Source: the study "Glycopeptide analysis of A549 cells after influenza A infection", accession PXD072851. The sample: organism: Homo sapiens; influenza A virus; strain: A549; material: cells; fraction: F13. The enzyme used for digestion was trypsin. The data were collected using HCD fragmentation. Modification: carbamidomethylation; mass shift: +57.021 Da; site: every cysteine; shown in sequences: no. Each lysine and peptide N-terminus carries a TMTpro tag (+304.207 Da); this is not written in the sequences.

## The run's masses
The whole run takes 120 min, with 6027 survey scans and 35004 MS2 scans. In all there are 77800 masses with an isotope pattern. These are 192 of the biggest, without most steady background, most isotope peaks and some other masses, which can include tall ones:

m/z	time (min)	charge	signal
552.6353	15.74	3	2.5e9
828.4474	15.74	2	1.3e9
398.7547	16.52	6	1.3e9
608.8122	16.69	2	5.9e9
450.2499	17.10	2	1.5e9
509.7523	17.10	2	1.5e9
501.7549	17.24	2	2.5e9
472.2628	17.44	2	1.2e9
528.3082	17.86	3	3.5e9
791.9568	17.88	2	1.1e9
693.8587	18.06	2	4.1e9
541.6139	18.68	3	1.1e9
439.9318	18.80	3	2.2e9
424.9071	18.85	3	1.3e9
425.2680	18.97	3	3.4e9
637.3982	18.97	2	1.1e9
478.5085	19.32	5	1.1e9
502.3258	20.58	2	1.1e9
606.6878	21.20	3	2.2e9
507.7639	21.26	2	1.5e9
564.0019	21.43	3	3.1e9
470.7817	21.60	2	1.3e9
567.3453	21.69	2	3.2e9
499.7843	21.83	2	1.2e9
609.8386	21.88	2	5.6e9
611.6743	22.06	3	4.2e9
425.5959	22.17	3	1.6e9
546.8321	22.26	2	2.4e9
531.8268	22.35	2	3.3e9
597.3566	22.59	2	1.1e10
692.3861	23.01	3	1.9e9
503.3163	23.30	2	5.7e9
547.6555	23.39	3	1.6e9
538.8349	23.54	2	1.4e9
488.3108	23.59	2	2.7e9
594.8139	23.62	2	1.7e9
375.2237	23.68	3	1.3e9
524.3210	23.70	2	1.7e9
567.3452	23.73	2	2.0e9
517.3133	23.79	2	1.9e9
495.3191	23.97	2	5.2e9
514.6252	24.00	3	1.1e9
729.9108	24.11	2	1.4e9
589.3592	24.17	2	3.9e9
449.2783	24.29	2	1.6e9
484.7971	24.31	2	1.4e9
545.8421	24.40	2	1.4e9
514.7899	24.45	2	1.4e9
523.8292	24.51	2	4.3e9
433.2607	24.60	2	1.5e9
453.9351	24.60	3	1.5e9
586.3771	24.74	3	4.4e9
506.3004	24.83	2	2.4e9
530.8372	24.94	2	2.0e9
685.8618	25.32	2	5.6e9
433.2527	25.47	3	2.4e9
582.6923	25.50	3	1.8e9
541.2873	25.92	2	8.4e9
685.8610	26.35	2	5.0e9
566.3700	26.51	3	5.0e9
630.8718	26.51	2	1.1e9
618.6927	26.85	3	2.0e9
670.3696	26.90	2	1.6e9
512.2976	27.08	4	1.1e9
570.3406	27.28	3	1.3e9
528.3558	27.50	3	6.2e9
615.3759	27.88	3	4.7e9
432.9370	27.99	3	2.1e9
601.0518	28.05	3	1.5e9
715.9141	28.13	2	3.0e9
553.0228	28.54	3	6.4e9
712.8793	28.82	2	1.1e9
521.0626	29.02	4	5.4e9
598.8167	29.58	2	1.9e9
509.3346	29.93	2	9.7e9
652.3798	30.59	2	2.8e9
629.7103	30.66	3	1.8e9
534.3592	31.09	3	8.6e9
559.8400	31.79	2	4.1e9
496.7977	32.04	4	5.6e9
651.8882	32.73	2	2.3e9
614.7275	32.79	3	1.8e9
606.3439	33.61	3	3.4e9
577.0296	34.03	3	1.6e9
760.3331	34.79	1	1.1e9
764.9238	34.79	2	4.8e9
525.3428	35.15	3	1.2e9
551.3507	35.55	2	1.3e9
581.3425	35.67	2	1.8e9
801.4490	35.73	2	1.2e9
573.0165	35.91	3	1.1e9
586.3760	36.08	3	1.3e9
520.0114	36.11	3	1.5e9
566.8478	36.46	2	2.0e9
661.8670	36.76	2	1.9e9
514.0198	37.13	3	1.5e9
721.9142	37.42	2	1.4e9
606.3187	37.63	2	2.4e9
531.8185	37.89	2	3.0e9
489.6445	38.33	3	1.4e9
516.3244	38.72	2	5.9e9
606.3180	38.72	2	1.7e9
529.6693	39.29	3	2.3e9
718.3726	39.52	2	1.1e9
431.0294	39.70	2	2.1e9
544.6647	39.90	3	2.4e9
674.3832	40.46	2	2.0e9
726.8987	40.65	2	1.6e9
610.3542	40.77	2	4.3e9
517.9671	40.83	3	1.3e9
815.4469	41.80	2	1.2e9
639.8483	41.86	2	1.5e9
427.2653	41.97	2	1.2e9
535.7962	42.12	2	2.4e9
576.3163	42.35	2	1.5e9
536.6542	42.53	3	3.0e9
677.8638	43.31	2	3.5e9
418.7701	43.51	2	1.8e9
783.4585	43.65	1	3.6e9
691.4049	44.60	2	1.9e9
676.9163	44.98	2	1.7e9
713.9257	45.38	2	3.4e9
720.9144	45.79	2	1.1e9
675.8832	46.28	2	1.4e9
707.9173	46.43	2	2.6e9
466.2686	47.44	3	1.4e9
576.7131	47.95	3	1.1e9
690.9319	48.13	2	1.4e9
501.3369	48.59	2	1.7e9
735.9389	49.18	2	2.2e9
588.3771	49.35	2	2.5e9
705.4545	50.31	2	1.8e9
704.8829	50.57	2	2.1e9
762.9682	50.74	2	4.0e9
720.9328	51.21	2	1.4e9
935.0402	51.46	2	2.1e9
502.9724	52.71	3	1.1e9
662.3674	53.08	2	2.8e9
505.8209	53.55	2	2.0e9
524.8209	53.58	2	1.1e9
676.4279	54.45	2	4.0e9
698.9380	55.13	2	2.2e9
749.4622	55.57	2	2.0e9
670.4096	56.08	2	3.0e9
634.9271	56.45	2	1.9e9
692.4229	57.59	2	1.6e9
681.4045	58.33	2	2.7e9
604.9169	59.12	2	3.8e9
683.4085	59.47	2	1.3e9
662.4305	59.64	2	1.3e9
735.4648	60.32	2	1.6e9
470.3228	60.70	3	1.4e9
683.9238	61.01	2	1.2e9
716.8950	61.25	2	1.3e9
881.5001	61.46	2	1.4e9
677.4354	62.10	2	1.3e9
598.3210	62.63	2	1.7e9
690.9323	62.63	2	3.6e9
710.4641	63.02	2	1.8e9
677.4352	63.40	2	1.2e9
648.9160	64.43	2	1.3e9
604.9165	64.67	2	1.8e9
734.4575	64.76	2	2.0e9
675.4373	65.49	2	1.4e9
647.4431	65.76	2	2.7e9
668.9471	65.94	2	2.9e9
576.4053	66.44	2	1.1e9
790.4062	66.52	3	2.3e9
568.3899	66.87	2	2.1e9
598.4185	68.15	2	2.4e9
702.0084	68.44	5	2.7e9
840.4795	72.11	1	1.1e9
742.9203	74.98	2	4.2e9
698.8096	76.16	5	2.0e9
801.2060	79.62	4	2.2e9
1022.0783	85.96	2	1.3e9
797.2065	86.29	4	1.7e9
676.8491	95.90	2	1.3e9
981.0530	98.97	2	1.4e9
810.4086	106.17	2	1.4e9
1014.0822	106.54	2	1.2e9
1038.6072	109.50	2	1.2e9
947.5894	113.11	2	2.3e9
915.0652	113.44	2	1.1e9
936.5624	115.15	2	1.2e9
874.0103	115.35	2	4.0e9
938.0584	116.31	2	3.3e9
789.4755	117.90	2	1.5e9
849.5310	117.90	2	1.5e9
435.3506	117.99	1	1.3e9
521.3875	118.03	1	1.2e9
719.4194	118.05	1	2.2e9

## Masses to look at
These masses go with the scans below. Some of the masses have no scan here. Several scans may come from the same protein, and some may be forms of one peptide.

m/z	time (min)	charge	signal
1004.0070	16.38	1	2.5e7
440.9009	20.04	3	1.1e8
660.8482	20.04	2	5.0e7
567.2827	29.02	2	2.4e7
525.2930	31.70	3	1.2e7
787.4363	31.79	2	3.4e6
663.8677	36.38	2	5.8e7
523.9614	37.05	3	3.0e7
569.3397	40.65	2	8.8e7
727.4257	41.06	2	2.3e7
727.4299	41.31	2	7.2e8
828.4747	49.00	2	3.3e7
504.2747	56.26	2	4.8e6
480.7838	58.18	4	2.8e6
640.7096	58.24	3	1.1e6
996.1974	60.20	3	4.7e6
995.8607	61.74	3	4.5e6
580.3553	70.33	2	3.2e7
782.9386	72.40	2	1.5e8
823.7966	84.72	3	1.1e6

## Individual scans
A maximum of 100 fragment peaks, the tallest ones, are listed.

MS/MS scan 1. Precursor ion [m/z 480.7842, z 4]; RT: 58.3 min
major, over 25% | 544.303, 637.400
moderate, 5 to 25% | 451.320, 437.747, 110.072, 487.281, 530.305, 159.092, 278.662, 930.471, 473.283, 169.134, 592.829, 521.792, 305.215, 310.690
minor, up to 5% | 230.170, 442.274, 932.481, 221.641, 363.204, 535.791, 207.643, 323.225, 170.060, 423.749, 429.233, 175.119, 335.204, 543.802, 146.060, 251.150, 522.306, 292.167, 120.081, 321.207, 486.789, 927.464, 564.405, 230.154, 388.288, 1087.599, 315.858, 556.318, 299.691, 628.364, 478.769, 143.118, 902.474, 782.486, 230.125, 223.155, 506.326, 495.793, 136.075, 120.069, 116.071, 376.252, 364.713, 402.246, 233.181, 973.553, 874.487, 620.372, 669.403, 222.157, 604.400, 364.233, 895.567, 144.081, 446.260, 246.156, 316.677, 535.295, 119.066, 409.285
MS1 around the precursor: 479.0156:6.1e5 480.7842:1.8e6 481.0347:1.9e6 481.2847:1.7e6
Matched peaks: 451.320 [y1 +K], 637.400 [y2 +W], 442.274 [b1 +H], 221.641 [b1²⁺], 299.691 [b2²⁺ +R], 874.487 [b4 +FE], 437.747 [b4²⁺], 292.167 [b4³⁺], 973.553 [b5 +V], 487.281 [b5²⁺], 1087.599 [b6 +N], 544.303 [b6²⁺], 363.204 [b6³⁺], 592.829 [b7²⁺ +P], 620.372 [y2-NH3], 310.690 [y2-NH3²⁺], 364.713 [b3-NH3²⁺], 429.233 [b4-NH3²⁺], 478.769 [b5-NH3²⁺], 535.295 [b6-H2O²⁺], 535.791 [b6-NH3²⁺], 110.072 [immonium H], 120.081 [immonium F], 159.092 [immonium W], 305.215 [tag ion]
Best match: HRFEVNPVWK
Posterior probability: 99%
Close rivals: none in contention
Source protein: CTP synthase 1 (CTPS1, P17812)

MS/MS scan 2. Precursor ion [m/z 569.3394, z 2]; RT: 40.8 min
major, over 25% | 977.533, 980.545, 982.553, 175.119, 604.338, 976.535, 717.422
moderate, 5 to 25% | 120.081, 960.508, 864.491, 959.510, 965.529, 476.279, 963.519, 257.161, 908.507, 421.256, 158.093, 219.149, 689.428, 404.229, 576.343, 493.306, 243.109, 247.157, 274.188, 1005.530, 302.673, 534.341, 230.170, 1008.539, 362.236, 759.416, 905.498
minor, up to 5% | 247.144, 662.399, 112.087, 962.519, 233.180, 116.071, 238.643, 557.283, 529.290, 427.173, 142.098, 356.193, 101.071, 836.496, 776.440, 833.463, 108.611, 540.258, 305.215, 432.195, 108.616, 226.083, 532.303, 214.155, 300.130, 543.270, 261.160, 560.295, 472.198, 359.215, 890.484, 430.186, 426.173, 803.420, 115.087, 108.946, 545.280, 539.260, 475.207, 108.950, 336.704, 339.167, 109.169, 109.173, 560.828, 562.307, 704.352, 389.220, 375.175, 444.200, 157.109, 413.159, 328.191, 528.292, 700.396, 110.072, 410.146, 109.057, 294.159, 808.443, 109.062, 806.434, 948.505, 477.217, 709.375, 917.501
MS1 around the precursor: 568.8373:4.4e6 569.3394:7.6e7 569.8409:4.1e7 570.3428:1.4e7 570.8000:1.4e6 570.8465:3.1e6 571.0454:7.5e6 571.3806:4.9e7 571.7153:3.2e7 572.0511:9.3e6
Matched peaks: 175.119 [y1 +R], 274.188 [y2 +V], 421.256 [y3 +F], 534.341 [y4 +I], 662.399 [y5 +Q], 776.440 [y6 +N], 362.236 [b1 +G], 476.279 [b2 +N], 604.338 [b3 +Q], 717.422 [b4 +I], 864.491 [b5 +F], 157.109 [y1-H2O], 158.093 [y1-NH3], 257.161 [y2-NH3], 404.229 [y3-NH3], 759.416 [y6-NH3], 700.396 [b4-NH3], 576.343 [a3], 689.428 [a4], 836.496 [a5], 560.828 [precursor-NH3²⁺], 356.193 [internal NQI], 389.220 [internal QIF], 101.071 [immonium Q], 112.087 [immonium R-NH3], 120.081 [immonium F], 305.215 [tag ion]
Best match: GNQIFVR
Posterior probability: 99%
Close rivals: none in contention
Source protein: Myelin expression factor 2 (MYEF2, Q9P2K5)

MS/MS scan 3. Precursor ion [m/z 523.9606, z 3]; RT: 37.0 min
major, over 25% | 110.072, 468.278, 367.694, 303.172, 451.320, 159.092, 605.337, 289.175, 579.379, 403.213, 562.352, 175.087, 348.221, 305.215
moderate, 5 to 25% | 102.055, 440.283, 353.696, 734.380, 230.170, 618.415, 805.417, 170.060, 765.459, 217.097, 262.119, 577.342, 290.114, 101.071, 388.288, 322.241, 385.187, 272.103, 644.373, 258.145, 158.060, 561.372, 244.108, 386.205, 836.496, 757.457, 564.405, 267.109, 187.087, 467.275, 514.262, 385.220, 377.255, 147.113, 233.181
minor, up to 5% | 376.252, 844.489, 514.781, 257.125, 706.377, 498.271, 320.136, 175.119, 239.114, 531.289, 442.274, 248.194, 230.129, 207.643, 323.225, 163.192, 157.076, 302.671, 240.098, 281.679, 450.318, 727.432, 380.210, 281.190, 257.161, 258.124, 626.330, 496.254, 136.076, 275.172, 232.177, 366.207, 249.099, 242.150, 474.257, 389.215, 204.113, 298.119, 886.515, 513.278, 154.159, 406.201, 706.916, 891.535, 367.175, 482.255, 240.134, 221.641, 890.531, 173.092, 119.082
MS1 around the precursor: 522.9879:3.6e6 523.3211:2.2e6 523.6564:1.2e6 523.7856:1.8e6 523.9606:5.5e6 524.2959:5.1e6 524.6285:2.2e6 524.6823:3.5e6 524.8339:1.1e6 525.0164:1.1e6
Matched peaks: 451.320 [y1 +K], 579.379 [y2 +Q], 765.459 [y3 +W], 836.496 [y4 +A], 468.278 [b1 +Y], 605.337 [b2 +H], 303.172 [b2²⁺], 734.380 [b3 +E], 367.694 [b3²⁺], 805.417 [b4 +A], 403.213 [b4²⁺], 496.254 [b5²⁺ +W], 561.372 [y2-H2O], 562.352 [y2-NH3], 281.679 [y2-NH3²⁺], 440.283 [a1], 577.342 [a2], 230.129 [internal AW-CO], 239.114 [internal HE-CO], 249.099 [internal HE-H2O], 258.124 [internal AW], 267.109 [internal HE], 101.071 [immonium Q], 102.055 [immonium E], 110.072 [immonium H], 136.076 [immonium Y], 159.092 [immonium W], 305.215 [tag ion]
Best match: YHEAWQK
Posterior probability: 99%
Close rivals: none in contention
Source protein: CTP synthase 1 (CTPS1, P17812)

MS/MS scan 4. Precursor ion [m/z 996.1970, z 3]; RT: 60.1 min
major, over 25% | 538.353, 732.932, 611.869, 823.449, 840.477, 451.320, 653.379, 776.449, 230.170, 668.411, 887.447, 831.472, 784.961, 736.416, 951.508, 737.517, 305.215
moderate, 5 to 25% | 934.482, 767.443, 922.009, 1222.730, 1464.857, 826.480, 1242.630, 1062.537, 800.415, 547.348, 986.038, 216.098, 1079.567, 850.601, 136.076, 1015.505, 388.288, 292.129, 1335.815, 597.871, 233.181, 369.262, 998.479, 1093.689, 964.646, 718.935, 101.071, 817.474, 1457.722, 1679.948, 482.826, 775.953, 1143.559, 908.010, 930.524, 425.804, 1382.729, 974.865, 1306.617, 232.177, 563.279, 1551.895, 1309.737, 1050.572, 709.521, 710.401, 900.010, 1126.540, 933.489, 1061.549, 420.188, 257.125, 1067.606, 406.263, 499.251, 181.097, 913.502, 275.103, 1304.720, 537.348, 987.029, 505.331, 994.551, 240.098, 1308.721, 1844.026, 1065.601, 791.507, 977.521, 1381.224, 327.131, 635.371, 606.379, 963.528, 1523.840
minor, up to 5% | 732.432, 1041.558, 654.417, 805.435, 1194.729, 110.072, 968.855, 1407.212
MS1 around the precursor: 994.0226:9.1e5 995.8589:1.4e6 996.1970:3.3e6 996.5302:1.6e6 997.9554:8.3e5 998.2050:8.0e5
Matched peaks: 451.320 [y1 +K], 538.353 [y2 +S], 653.379 [y3 +D], 800.415 [y4 +M(ox)], 887.447 [y5 +S], 1015.505 [y6 +Q], 1143.559 [y7 +Q], 1306.617 [y8 +Y], 737.517 [b1 +K], 369.262 [b1²⁺], 850.601 [b2 +I], 425.804 [b2²⁺], 964.646 [b3 +N], 482.826 [b3²⁺], 1093.689 [b4 +E], 547.348 [b4²⁺], 1222.730 [b5 +E], 611.869 [b5²⁺], 1335.815 [b6 +L], 668.411 [b6²⁺], 1464.857 [b7 +E], 732.932 [b7²⁺], 1551.895 [b8 +S], 776.449 [b8²⁺], 1679.948 [b9 +Q], 840.477 [b9²⁺], 922.009 [b10²⁺ +Y], 986.038 [b11²⁺ +Q], 635.371 [y3-H2O], 736.416 [y4-CH4SO], 823.449 [y5-CH4SO], 951.508 [y6-CH4SO], 998.479 [y6-NH3], 499.251 [y6-H2O²⁺], 1079.567 [y7-CH4SO], 1126.540 [y7-NH3], 563.279 [y7-H2O²⁺], 1242.630 [y8-CH4SO], 1457.722 [y10-CH4SO], 767.443 [b8-H2O²⁺], 831.472 [b9-H2O²⁺], 913.502 [b10-NH3²⁺], 977.521 [b11-NH3²⁺], 1041.558 [b12-NH3²⁺], 709.521 [a1], 1194.729 [a5], 216.098 [internal SQ], 257.125 [internal QQ], 292.129 [internal QY], 420.188 [internal QYQ], 101.071 [immonium Q], 136.076 [immonium Y], 305.215 [tag ion]
Best match: KINEELESQYQQSM(ox)DSK selected as M+1
Posterior probability: 99%
Close rivals: none in contention
Source protein: Small acidic protein (SMAP, O00193)

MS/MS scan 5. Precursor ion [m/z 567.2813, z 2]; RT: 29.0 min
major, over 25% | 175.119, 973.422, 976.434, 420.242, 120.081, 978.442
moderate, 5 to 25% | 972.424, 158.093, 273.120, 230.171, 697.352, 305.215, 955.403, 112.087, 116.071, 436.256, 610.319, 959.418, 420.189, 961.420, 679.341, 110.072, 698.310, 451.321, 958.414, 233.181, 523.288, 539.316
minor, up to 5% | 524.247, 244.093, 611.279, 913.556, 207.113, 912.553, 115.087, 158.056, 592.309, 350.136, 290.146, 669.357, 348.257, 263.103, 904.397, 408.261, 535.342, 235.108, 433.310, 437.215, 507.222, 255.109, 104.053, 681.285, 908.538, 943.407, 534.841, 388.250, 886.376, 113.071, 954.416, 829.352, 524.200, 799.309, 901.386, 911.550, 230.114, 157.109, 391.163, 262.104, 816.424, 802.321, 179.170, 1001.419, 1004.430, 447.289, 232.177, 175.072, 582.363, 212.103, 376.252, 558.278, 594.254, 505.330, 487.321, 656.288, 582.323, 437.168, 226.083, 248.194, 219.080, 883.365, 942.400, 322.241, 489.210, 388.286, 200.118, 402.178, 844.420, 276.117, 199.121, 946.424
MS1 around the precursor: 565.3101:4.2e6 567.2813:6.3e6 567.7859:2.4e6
Matched peaks: 175.119 [y1 +R], 290.146 [y2 +D], 437.215 [y3 +F], 524.247 [y4 +S], 611.279 [y5 +S], 698.310 [y6 +S], 436.256 [b1 +M], 523.288 [b2 +S], 610.319 [b3 +S], 697.352 [b4 +S], 844.420 [b5 +F], 157.109 [y1-H2O], 158.093 [y1-NH3], 273.120 [y2-NH3], 420.189 [y3-NH3], 507.222 [y4-NH3], 594.254 [y5-NH3], 681.285 [y6-NH3], 592.309 [b3-H2O], 679.341 [b4-H2O], 408.261 [a1], 582.323 [a3], 669.357 [a4], 816.424 [a5], 558.278 [precursor-H2O²⁺], 244.093 [internal SSS-H2O], 262.104 [internal SSS], 350.136 [internal SFD], 437.168 [internal SSFD], 104.053 [immonium M], 112.087 [immonium R-NH3], 120.081 [immonium F], 305.215 [tag ion]
Best match: MSSSFDR
Posterior probability: 99%
Close rivals: none in contention
Source protein: Myelin expression factor 2 (MYEF2, Q9P2K5)

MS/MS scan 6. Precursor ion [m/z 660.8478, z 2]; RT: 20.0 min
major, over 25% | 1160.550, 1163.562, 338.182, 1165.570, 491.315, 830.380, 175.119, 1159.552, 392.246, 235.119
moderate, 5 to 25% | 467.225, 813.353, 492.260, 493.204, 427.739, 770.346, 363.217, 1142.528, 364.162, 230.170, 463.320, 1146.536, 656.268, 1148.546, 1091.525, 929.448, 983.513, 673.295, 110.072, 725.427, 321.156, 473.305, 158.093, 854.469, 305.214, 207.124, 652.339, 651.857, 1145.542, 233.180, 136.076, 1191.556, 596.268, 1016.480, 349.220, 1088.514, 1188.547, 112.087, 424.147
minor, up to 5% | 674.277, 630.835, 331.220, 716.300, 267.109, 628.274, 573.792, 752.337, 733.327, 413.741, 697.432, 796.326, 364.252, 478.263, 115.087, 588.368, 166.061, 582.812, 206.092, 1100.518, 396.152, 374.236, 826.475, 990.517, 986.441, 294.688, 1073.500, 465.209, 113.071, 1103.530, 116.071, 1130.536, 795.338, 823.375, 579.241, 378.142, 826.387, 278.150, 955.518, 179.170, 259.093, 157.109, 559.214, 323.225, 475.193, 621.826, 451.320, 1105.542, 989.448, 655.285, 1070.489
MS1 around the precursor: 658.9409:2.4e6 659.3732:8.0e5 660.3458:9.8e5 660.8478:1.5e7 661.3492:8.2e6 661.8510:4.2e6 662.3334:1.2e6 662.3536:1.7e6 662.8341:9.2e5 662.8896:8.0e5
Matched peaks: 175.119 [y1 +R], 338.182 [y2 +Y], 467.225 [y3 +E], 596.268 [y4 +E], 733.327 [y5 +H], 830.380 [y6 +P], 929.448 [y7 +V], 392.246 [b1 +S], 491.315 [b2 +V], 588.368 [b3 +P], 725.427 [b4 +H], 363.217 [b4²⁺], 854.469 [b5 +E], 427.739 [b5²⁺], 983.513 [b6 +E], 492.260 [b6²⁺], 573.792 [b7²⁺ +Y], 157.109 [y1-H2O], 158.093 [y1-NH3], 321.156 [y2-NH3], 579.241 [y4-NH3], 716.300 [y5-NH3], 813.353 [y6-NH3], 473.305 [b2-H2O], 364.252 [a1], 463.320 [a2], 697.432 [a4], 826.475 [a5], 955.518 [a6], 652.339 [precursor-NH3²⁺], 207.124 [internal PH-CO], 235.119 [internal PH], 259.093 [internal EE], 267.109 [internal HE], 364.162 [internal PHE], 378.142 [internal HEE-H2O], 396.152 [internal HEE], 493.204 [internal PHEE], 559.214 [internal HEEY], 656.268 [internal PHEEY], 110.072 [immonium H], 112.087 [immonium R-NH3], 136.076 [immonium Y], 305.214 [tag ion]
Best match: SVPHEEYR
Posterior probability: 99%
Close rivals: none in contention
Source protein: Myelin expression factor 2 (MYEF2, Q9P2K5)

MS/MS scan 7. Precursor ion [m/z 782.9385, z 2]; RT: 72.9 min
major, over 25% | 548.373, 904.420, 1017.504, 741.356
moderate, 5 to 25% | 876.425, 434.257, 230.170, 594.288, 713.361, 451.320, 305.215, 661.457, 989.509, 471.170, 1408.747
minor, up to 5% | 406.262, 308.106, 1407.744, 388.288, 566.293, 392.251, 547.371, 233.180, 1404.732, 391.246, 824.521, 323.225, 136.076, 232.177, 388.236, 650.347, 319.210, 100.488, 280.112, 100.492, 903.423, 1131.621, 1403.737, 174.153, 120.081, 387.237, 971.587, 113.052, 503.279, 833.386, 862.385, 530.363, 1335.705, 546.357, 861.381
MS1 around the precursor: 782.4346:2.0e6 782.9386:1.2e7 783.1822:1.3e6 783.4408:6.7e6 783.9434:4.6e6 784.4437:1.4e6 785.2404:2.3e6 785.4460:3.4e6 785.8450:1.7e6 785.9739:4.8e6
Matched peaks: 451.320 [y1 +K], 548.373 [y2 +P], 661.457 [y3 +I], 824.521 [y4 +Y], 971.587 [y5 +F], 1131.621 [y6 +C], 434.257 [b1 +E], 594.288 [b2 +C], 741.356 [b3 +F], 904.420 [b4 +Y], 1017.504 [b5 +I], 530.363 [y2-H2O], 406.262 [a1], 566.293 [a2], 713.361 [a3], 876.425 [a4], 989.509 [a5], 280.112 [internal CF-CO], 308.106 [internal CF], 471.170 [internal CFY], 120.081 [immonium F], 136.076 [immonium Y], 305.215 [tag ion]
Best match: ECFYIPK
Posterior probability: 99%
Close rivals: none in contention
Source protein: Kynureninase (KYNU, Q16719)

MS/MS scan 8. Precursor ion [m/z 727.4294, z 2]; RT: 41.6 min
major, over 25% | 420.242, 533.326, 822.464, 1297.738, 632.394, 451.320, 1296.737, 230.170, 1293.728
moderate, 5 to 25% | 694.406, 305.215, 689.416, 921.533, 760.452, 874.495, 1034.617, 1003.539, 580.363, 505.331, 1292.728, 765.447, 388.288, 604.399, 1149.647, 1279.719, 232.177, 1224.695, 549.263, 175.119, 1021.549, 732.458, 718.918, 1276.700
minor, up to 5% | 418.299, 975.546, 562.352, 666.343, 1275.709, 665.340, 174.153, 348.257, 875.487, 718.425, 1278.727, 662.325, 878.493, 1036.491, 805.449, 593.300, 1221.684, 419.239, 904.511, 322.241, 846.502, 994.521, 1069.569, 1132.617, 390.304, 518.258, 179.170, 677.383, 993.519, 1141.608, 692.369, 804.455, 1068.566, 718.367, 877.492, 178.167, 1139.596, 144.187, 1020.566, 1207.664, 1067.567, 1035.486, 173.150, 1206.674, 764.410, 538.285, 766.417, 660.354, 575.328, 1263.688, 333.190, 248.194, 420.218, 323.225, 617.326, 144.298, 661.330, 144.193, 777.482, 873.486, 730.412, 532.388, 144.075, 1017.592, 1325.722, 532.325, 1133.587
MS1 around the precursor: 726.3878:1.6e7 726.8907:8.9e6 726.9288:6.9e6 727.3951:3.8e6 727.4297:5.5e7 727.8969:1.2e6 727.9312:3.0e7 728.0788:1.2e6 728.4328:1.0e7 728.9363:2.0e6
Matched peaks: 451.320 [y1 +K], 580.363 [y2 +E], 694.406 [y3 +N], 765.447 [y4 +A], 822.464 [y5 +G], 921.533 [y6 +V], 1034.617 [y7 +I], 420.242 [b1 +D], 533.326 [b2 +I], 632.394 [b3 +V], 689.416 [b4 +G], 760.452 [b5 +A], 874.495 [b6 +N], 1003.539 [b7 +E], 562.352 [y2-H2O], 677.383 [y3-NH3], 804.455 [y5-H2O], 904.511 [y6-NH3], 1017.592 [y7-NH3], 505.331 [a2], 604.399 [a3], 732.458 [a5], 846.502 [a6], 975.546 [a7], 718.425 [precursor-H2O²⁺], 718.918 [precursor-NH3²⁺], 305.215 [tag ion]
Best match: DIVGANEK
Posterior probability: 99%
Close rivals: none in contention
Source protein: Kynureninase (KYNU, Q16719)

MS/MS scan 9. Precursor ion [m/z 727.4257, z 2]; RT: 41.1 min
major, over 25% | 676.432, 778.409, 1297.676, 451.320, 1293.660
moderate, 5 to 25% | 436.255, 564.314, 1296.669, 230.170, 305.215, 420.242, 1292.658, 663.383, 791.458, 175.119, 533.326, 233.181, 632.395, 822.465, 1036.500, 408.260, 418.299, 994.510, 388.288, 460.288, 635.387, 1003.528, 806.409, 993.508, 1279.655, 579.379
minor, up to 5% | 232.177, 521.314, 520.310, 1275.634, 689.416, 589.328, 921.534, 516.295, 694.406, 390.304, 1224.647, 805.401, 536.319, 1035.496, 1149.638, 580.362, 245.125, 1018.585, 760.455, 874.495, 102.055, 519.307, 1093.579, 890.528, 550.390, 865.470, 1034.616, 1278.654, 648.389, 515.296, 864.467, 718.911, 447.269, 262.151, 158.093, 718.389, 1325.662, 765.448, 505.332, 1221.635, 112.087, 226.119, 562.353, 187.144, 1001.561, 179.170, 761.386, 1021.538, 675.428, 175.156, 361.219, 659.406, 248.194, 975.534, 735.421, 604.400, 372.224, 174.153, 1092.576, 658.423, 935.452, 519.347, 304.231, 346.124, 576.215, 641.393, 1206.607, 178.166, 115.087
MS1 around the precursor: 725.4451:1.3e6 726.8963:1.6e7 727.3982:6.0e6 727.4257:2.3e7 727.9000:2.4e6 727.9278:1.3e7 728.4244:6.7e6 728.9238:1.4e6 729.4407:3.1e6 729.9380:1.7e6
Same precursor as scan 8. The peaks in common include that scan's b6, y1, y2, y3, y4, y5, y6 and y7.
Matched peaks: 451.320 [y1 +K], 580.362 [y2 +E], 694.406 [y3 +N], 765.448 [y4 +A], 822.465 [y5 +G], 921.534 [y6 +V], 1034.616 [y7 +I], 420.242 [b1 +D], 533.326 [b2 +I], 632.395 [b3 +V], 689.416 [b4 +G], 760.455 [b5 +A], 874.495 [b6 +N], 562.353 [y2-H2O], 505.332 [a2], 604.400 [a3], 718.911 [precursor-NH3²⁺], 102.055 [immonium E], 305.215 [tag ion]
Best match: DIVGANEK
Posterior probability: 90%
Close rivals: MQVDPQK (5%)
Another sequence also explains some of the peaks.
Source protein: Kynureninase (KYNU, Q16719)
Probable co-eluting peptide: ITESEEVVSR, 2+, precursor 726.90. Ions: 175.119 [y1], 262.151 [y2], 361.219 [y3], 460.288 [y4], 519.347 [b2], 589.328 [y5], 648.389 [b3], 735.421 [b4], 805.401 [y7], 864.467 [b5], 993.508 [b6], 1035.496 [y9], 1092.576 [b7]

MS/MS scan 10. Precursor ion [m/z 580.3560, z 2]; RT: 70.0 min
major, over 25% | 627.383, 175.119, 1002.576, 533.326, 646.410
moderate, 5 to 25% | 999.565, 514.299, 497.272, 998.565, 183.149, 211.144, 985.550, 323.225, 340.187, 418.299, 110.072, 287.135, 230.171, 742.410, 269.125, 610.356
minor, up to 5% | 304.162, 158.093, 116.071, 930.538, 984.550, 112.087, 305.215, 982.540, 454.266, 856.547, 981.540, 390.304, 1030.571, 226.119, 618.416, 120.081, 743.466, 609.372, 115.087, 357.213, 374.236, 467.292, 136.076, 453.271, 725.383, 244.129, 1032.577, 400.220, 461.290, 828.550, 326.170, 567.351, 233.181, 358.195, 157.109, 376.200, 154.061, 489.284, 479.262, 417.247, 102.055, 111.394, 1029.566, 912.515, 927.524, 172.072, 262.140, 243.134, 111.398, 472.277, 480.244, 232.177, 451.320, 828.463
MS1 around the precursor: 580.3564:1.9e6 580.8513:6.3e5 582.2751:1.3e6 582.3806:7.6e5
Matched peaks: 175.119 [y1 +R], 304.162 [y2 +E], 417.247 [y3 +I], 514.299 [y4 +P], 627.383 [y5 +L], 742.410 [y6 +D], 418.299 [b1 +L], 533.326 [b2 +D], 646.410 [b3 +L], 743.466 [b4 +P], 856.547 [b5 +I], 157.109 [y1-H2O], 158.093 [y1-NH3], 287.135 [y2-NH3], 400.220 [y3-NH3], 497.272 [y4-NH3], 609.372 [y5-H2O], 610.356 [y5-NH3], 725.383 [y6-NH3], 390.304 [a1], 618.416 [a3], 828.550 [a5], 183.149 [internal LP-CO], 211.144 [internal LP], 243.134 [internal IE], 326.170 [internal DLP], 340.187 [internal PIE], 453.271 [internal LPIE], 102.055 [immonium E], 112.087 [immonium R-NH3], 305.215 [tag ion]
Best match: LDLPIER
Posterior probability: 60%
Close rivals: IDIPLER (35%)
These differ only by I and L, which have the same mass.
Source protein: CTP synthase 1 (CTPS1, P17812) (or a close relative)

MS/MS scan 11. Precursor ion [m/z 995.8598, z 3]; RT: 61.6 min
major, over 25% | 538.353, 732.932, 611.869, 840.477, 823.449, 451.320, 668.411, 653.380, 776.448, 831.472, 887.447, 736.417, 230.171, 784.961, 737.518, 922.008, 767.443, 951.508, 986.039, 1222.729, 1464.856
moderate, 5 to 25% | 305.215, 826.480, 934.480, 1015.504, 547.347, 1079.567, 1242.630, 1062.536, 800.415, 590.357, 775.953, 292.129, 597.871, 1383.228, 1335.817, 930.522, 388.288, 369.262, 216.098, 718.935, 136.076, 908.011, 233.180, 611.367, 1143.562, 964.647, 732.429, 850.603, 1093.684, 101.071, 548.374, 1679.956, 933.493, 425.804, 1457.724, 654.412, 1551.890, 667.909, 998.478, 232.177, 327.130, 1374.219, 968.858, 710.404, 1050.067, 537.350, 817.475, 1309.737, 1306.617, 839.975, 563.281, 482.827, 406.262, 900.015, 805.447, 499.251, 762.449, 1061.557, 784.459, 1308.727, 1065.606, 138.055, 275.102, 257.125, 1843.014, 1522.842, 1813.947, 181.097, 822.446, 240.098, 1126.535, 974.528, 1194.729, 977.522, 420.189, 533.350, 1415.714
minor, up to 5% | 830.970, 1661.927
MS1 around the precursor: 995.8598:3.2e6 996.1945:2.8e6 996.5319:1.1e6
Matched peaks: 451.320 [y1 +K], 538.353 [y2 +S], 653.380 [y3 +D], 800.415 [y4 +M(ox)], 887.447 [y5 +S], 1015.504 [y6 +Q], 1143.562 [y7 +Q], 1306.617 [y8 +Y], 737.518 [b1 +K], 369.262 [b1²⁺], 850.603 [b2 +I], 425.804 [b2²⁺], 964.647 [b3 +N], 482.827 [b3²⁺], 1093.684 [b4 +E], 547.347 [b4²⁺], 1222.729 [b5 +E], 611.869 [b5²⁺], 1335.817 [b6 +L], 668.411 [b6²⁺], 1464.856 [b7 +E], 732.932 [b7²⁺], 1551.890 [b8 +S], 776.448 [b8²⁺], 1679.956 [b9 +Q], 840.477 [b9²⁺], 1843.014 [b10 +Y], 922.008 [b10²⁺], 986.039 [b11²⁺ +Q], 1050.067 [b12²⁺ +Q], 736.417 [y4-CH4SO], 823.449 [y5-CH4SO], 951.508 [y6-CH4SO], 998.478 [y6-NH3], 499.251 [y6-H2O²⁺], 1079.567 [y7-CH4SO], 1126.535 [y7-NH3], 563.281 [y7-H2O²⁺], 1242.630 [y8-CH4SO], 1457.724 [y10-CH4SO], 767.443 [b8-H2O²⁺], 1661.927 [b9-H2O], 831.472 [b9-H2O²⁺], 977.522 [b11-NH3²⁺], 1194.729 [a5], 974.528 [precursor-CH4SO³⁺], 216.098 [internal SQ], 257.125 [internal QQ], 292.129 [internal QY], 420.189 [internal QYQ], 101.071 [immonium Q], 136.076 [immonium Y], 305.215 [tag ion]
Best match: KINEELESQYQQSM(ox)DSK
Posterior probability: 99%
Close rivals: none in contention
Source protein: Small acidic protein (SMAP, O00193)

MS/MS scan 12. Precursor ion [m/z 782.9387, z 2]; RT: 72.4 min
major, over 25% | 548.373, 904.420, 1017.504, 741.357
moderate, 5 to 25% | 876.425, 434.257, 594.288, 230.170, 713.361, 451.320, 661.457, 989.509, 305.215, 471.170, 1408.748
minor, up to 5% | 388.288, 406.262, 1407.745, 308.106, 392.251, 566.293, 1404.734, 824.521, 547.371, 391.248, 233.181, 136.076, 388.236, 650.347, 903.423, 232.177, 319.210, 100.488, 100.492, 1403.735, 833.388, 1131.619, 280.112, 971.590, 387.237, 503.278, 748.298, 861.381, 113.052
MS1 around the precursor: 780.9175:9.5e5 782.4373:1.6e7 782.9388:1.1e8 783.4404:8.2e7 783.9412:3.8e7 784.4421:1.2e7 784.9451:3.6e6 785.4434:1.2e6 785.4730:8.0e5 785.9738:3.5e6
The same precursor as scan 7. The peaks in common include scan 7's b4, b5, y1, y2, y3, y4, y5 and y6.
Matched peaks: 451.320 [y1 +K], 548.373 [y2 +P], 661.457 [y3 +I], 824.521 [y4 +Y], 971.590 [y5 +F], 1131.619 [y6 +C], 434.257 [b1 +E], 594.288 [b2 +C], 741.357 [b3 +F], 904.420 [b4 +Y], 1017.504 [b5 +I], 406.262 [a1], 566.293 [a2], 713.361 [a3], 876.425 [a4], 989.509 [a5], 280.112 [internal CF-CO], 308.106 [internal CF], 471.170 [internal CFY], 136.076 [immonium Y], 305.215 [tag ion]
Best match: ECFYIPK
Posterior probability: 99%
Close rivals: none in contention
Source protein: Kynureninase (KYNU, Q16719)

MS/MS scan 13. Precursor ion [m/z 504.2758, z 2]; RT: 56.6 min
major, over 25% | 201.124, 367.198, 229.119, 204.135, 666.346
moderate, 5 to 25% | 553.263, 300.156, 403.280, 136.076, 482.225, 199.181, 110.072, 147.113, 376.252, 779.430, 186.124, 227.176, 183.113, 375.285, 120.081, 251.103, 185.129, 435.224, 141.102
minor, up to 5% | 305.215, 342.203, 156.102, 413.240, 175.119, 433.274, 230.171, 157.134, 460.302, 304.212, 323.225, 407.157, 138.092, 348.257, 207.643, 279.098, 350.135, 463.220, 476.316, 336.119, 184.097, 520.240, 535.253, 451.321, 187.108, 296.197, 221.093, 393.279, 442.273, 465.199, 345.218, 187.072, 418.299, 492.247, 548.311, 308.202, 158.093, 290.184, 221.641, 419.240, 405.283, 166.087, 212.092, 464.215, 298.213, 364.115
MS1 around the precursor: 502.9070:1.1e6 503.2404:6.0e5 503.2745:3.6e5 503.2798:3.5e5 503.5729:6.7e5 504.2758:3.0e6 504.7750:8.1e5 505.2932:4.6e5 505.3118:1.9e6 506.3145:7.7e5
Matched peaks: nothing assigned
Best match: unidentified

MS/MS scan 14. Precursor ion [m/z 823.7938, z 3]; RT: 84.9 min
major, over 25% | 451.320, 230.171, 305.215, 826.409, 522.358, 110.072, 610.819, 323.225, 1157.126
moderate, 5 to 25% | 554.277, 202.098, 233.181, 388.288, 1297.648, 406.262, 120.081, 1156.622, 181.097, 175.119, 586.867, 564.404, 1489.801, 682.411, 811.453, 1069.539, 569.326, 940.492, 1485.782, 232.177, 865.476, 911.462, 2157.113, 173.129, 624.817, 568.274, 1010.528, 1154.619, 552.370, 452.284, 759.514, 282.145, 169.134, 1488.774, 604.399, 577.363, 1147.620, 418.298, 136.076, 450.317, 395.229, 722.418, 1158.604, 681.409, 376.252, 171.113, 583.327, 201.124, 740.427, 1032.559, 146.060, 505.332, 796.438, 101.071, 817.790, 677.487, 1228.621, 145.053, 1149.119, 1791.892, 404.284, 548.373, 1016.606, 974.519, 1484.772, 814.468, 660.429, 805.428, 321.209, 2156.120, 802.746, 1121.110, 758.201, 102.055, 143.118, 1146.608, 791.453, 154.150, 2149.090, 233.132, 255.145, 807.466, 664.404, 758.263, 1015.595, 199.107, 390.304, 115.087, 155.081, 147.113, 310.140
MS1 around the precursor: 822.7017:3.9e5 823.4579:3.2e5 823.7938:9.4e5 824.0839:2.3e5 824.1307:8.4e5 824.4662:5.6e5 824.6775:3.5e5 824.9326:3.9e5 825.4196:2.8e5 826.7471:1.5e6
Matched peaks: 451.320 [y1 +K], 522.358 [y2 +A], 740.427 [y3 +W(diox)], 586.867 [y4²⁺ +K], 1032.559 [y11²⁺], 406.262 [b1 +T], 569.326 [b2 +Y], 682.411 [b3 +L], 811.453 [b4 +E], 940.492 [b5 +E], 1069.539 [b6 +E], 1297.648 [b8 +LD], 865.476 [b9²⁺ +K], 974.519 [b10²⁺ +W(diox)], 505.332 [y2-NH3], 722.418 [y3-H2O], 664.404 [b3-H2O], 817.790 [precursor-H2O³⁺], 102.055 [immonium E], 136.076 [immonium Y], 305.215 [tag ion]
Best match: TYLEEELDKW(diox)AK
Posterior probability: 90%
Close rivals: none in contention
Source protein: Kynureninase (KYNU, Q16719)

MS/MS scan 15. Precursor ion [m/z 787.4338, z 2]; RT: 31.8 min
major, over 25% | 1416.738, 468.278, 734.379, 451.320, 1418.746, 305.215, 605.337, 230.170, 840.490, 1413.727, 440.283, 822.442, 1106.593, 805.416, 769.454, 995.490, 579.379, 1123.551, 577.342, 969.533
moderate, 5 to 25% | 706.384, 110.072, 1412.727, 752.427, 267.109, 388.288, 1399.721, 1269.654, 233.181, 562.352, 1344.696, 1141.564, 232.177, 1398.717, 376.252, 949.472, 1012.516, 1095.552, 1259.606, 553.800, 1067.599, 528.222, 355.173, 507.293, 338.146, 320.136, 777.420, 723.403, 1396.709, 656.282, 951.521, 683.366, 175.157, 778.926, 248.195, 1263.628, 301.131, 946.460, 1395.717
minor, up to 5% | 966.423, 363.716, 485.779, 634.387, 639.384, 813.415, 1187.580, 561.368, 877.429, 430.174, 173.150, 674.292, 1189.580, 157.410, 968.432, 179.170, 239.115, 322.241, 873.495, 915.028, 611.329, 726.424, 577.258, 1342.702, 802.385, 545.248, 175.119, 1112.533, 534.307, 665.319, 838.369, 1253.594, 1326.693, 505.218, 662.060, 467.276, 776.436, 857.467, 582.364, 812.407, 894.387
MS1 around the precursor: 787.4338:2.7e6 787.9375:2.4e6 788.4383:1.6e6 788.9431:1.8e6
Compared with scan 3, this peptide measures about 3.99 Da heavier. Recurring here: scan 3's b1, b2, b3, b4, y1 and y2. Shifted by that mass: scan 3's y3 to 769.454, y4 to 840.490.
Matched peaks: 451.320 [y1 +K], 579.379 [y2 +Q], 769.454 [y3 +W(kyn)], 840.490 [y4 +A], 969.533 [y5 +E], 1106.593 [y6 +H], 553.800 [y6²⁺], 468.278 [b1 +Y], 605.337 [b2 +H], 734.379 [b3 +E], 805.416 [b4 +A], 995.490 [b5 +W(kyn)], 1123.551 [b6 +Q], 561.368 [y2-H2O], 562.352 [y2-NH3], 752.427 [y3-NH3], 951.521 [y5-H2O], 440.283 [a1], 577.342 [a2], 706.384 [a3], 777.420 [a4], 1095.552 [a6], 778.926 [precursor-NH3²⁺], 239.115 [internal HE-CO], 267.109 [internal HE], 320.136 [internal HEA-H2O], 338.146 [internal HEA], 528.222 [internal HEAW(kyn)], 110.072 [immonium H], 305.215 [tag ion]
Best match: YHEAW(kyn)QK
Posterior probability: 90%
Close rivals: none in contention
Source protein: CTP synthase 1 (CTPS1, P17812)

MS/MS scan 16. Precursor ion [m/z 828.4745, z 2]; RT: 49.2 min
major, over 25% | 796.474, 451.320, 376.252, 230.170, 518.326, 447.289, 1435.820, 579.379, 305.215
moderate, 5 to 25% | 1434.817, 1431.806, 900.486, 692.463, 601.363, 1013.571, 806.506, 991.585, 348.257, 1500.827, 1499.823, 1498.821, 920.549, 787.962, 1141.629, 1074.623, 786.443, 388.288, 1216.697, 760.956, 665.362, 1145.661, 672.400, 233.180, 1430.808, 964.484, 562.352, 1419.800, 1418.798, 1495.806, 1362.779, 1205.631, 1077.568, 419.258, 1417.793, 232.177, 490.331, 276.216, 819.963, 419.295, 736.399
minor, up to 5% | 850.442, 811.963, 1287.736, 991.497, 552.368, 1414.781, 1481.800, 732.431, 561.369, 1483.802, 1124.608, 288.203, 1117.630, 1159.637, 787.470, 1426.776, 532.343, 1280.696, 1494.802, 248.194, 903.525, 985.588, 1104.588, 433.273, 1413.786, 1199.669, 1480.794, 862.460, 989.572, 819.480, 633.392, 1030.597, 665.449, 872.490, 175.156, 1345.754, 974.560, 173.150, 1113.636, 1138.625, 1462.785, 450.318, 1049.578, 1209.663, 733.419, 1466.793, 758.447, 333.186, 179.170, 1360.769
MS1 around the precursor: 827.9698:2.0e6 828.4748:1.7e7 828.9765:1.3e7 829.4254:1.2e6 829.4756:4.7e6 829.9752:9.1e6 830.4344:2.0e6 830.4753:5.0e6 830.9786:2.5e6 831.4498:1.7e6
Matched peaks: 451.320 [y1 +K], 579.379 [y2 +Q], 692.463 [y3 +L], 806.506 [y4 +N], 920.549 [y5 +N], 991.585 [y6 +A], 1138.625 [y7 +M(ox)], 1209.663 [y8 +A], 1280.696 [y9 +A], 376.252 [b1 +A], 447.289 [b2 +A], 518.326 [b3 +A], 665.362 [b4 +M(ox)], 736.399 [b5 +A], 850.442 [b6 +N], 964.484 [b7 +N], 1077.568 [b8 +L], 1205.631 [b9 +Q], 561.369 [y2-H2O], 562.352 [y2-NH3], 903.525 [y5-NH3], 974.560 [y6-NH3], 1074.623 [y7-CH4SO], 1145.661 [y8-CH4SO], 1216.697 [y9-CH4SO], 601.363 [b4-CH4SO], 672.400 [b5-CH4SO], 786.443 [b6-CH4SO], 900.486 [b7-CH4SO], 1013.571 [b8-CH4SO], 1141.629 [b9-CH4SO], 348.257 [a1], 419.295 [a2], 490.331 [a3], 1049.578 [a8], 796.474 [precursor-CH4SO²⁺], 819.963 [precursor-NH3²⁺], 305.215 [tag ion]
Best match: AAAM(ox)ANNLQK
Posterior probability: 99%
Close rivals: none in contention
Source protein: RNA-binding protein 39 (RBM39, Q14498)

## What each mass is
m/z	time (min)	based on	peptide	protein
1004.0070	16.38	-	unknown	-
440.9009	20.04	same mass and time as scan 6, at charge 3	SVPHEEYR	MYEF2
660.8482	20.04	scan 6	SVPHEEYR	MYEF2
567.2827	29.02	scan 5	MSSSFDR	MYEF2
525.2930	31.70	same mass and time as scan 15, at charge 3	YHEAW(kyn)QK	CTPS1
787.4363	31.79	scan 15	YHEAW(kyn)QK	CTPS1
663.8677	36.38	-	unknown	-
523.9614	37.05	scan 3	YHEAWQK	CTPS1
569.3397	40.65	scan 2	GNQIFVR	MYEF2
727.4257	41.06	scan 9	DIVGANEK	KYNU
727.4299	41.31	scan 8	DIVGANEK	KYNU
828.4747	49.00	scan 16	AAAM(ox)ANNLQK	RBM39
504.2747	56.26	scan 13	unknown	-
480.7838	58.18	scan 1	HRFEVNPVWK	CTPS1
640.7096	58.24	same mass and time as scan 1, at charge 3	HRFEVNPVWK	CTPS1
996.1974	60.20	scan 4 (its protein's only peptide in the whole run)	KINEELESQYQQSM(ox)DSK selected as M+1	SMAP (rests on one peptide)
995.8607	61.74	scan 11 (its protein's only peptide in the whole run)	KINEELESQYQQSM(ox)DSK	SMAP (rests on one peptide)
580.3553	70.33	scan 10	LDLPIER (I or L uncertain)	CTPS1 (or a close relative)
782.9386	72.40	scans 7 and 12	ECFYIPK	KYNU
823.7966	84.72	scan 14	TYLEEELDKW(diox)AK	KYNU

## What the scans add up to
- Scans 1, 3, 10 and 15: 3 peptides of CTP synthase 1 (CTPS1, P17812). These scans cover residues 270-276, 354-360 and 480-489 of its 591 residues. 1 of the peptides could also come from a close relative.
- Scans 2, 5 and 6: 3 peptides of Myelin expression factor 2 (MYEF2, Q9P2K5). These scans cover residues 311-318, 480-486 and 522-528 of its 600 residues.
- Scans 7, 8, 9, 12 and 14: 3 peptides of Kynureninase (KYNU, Q16719). These scans cover residues 44-50, 85-96 and 122-129 of its 465 residues.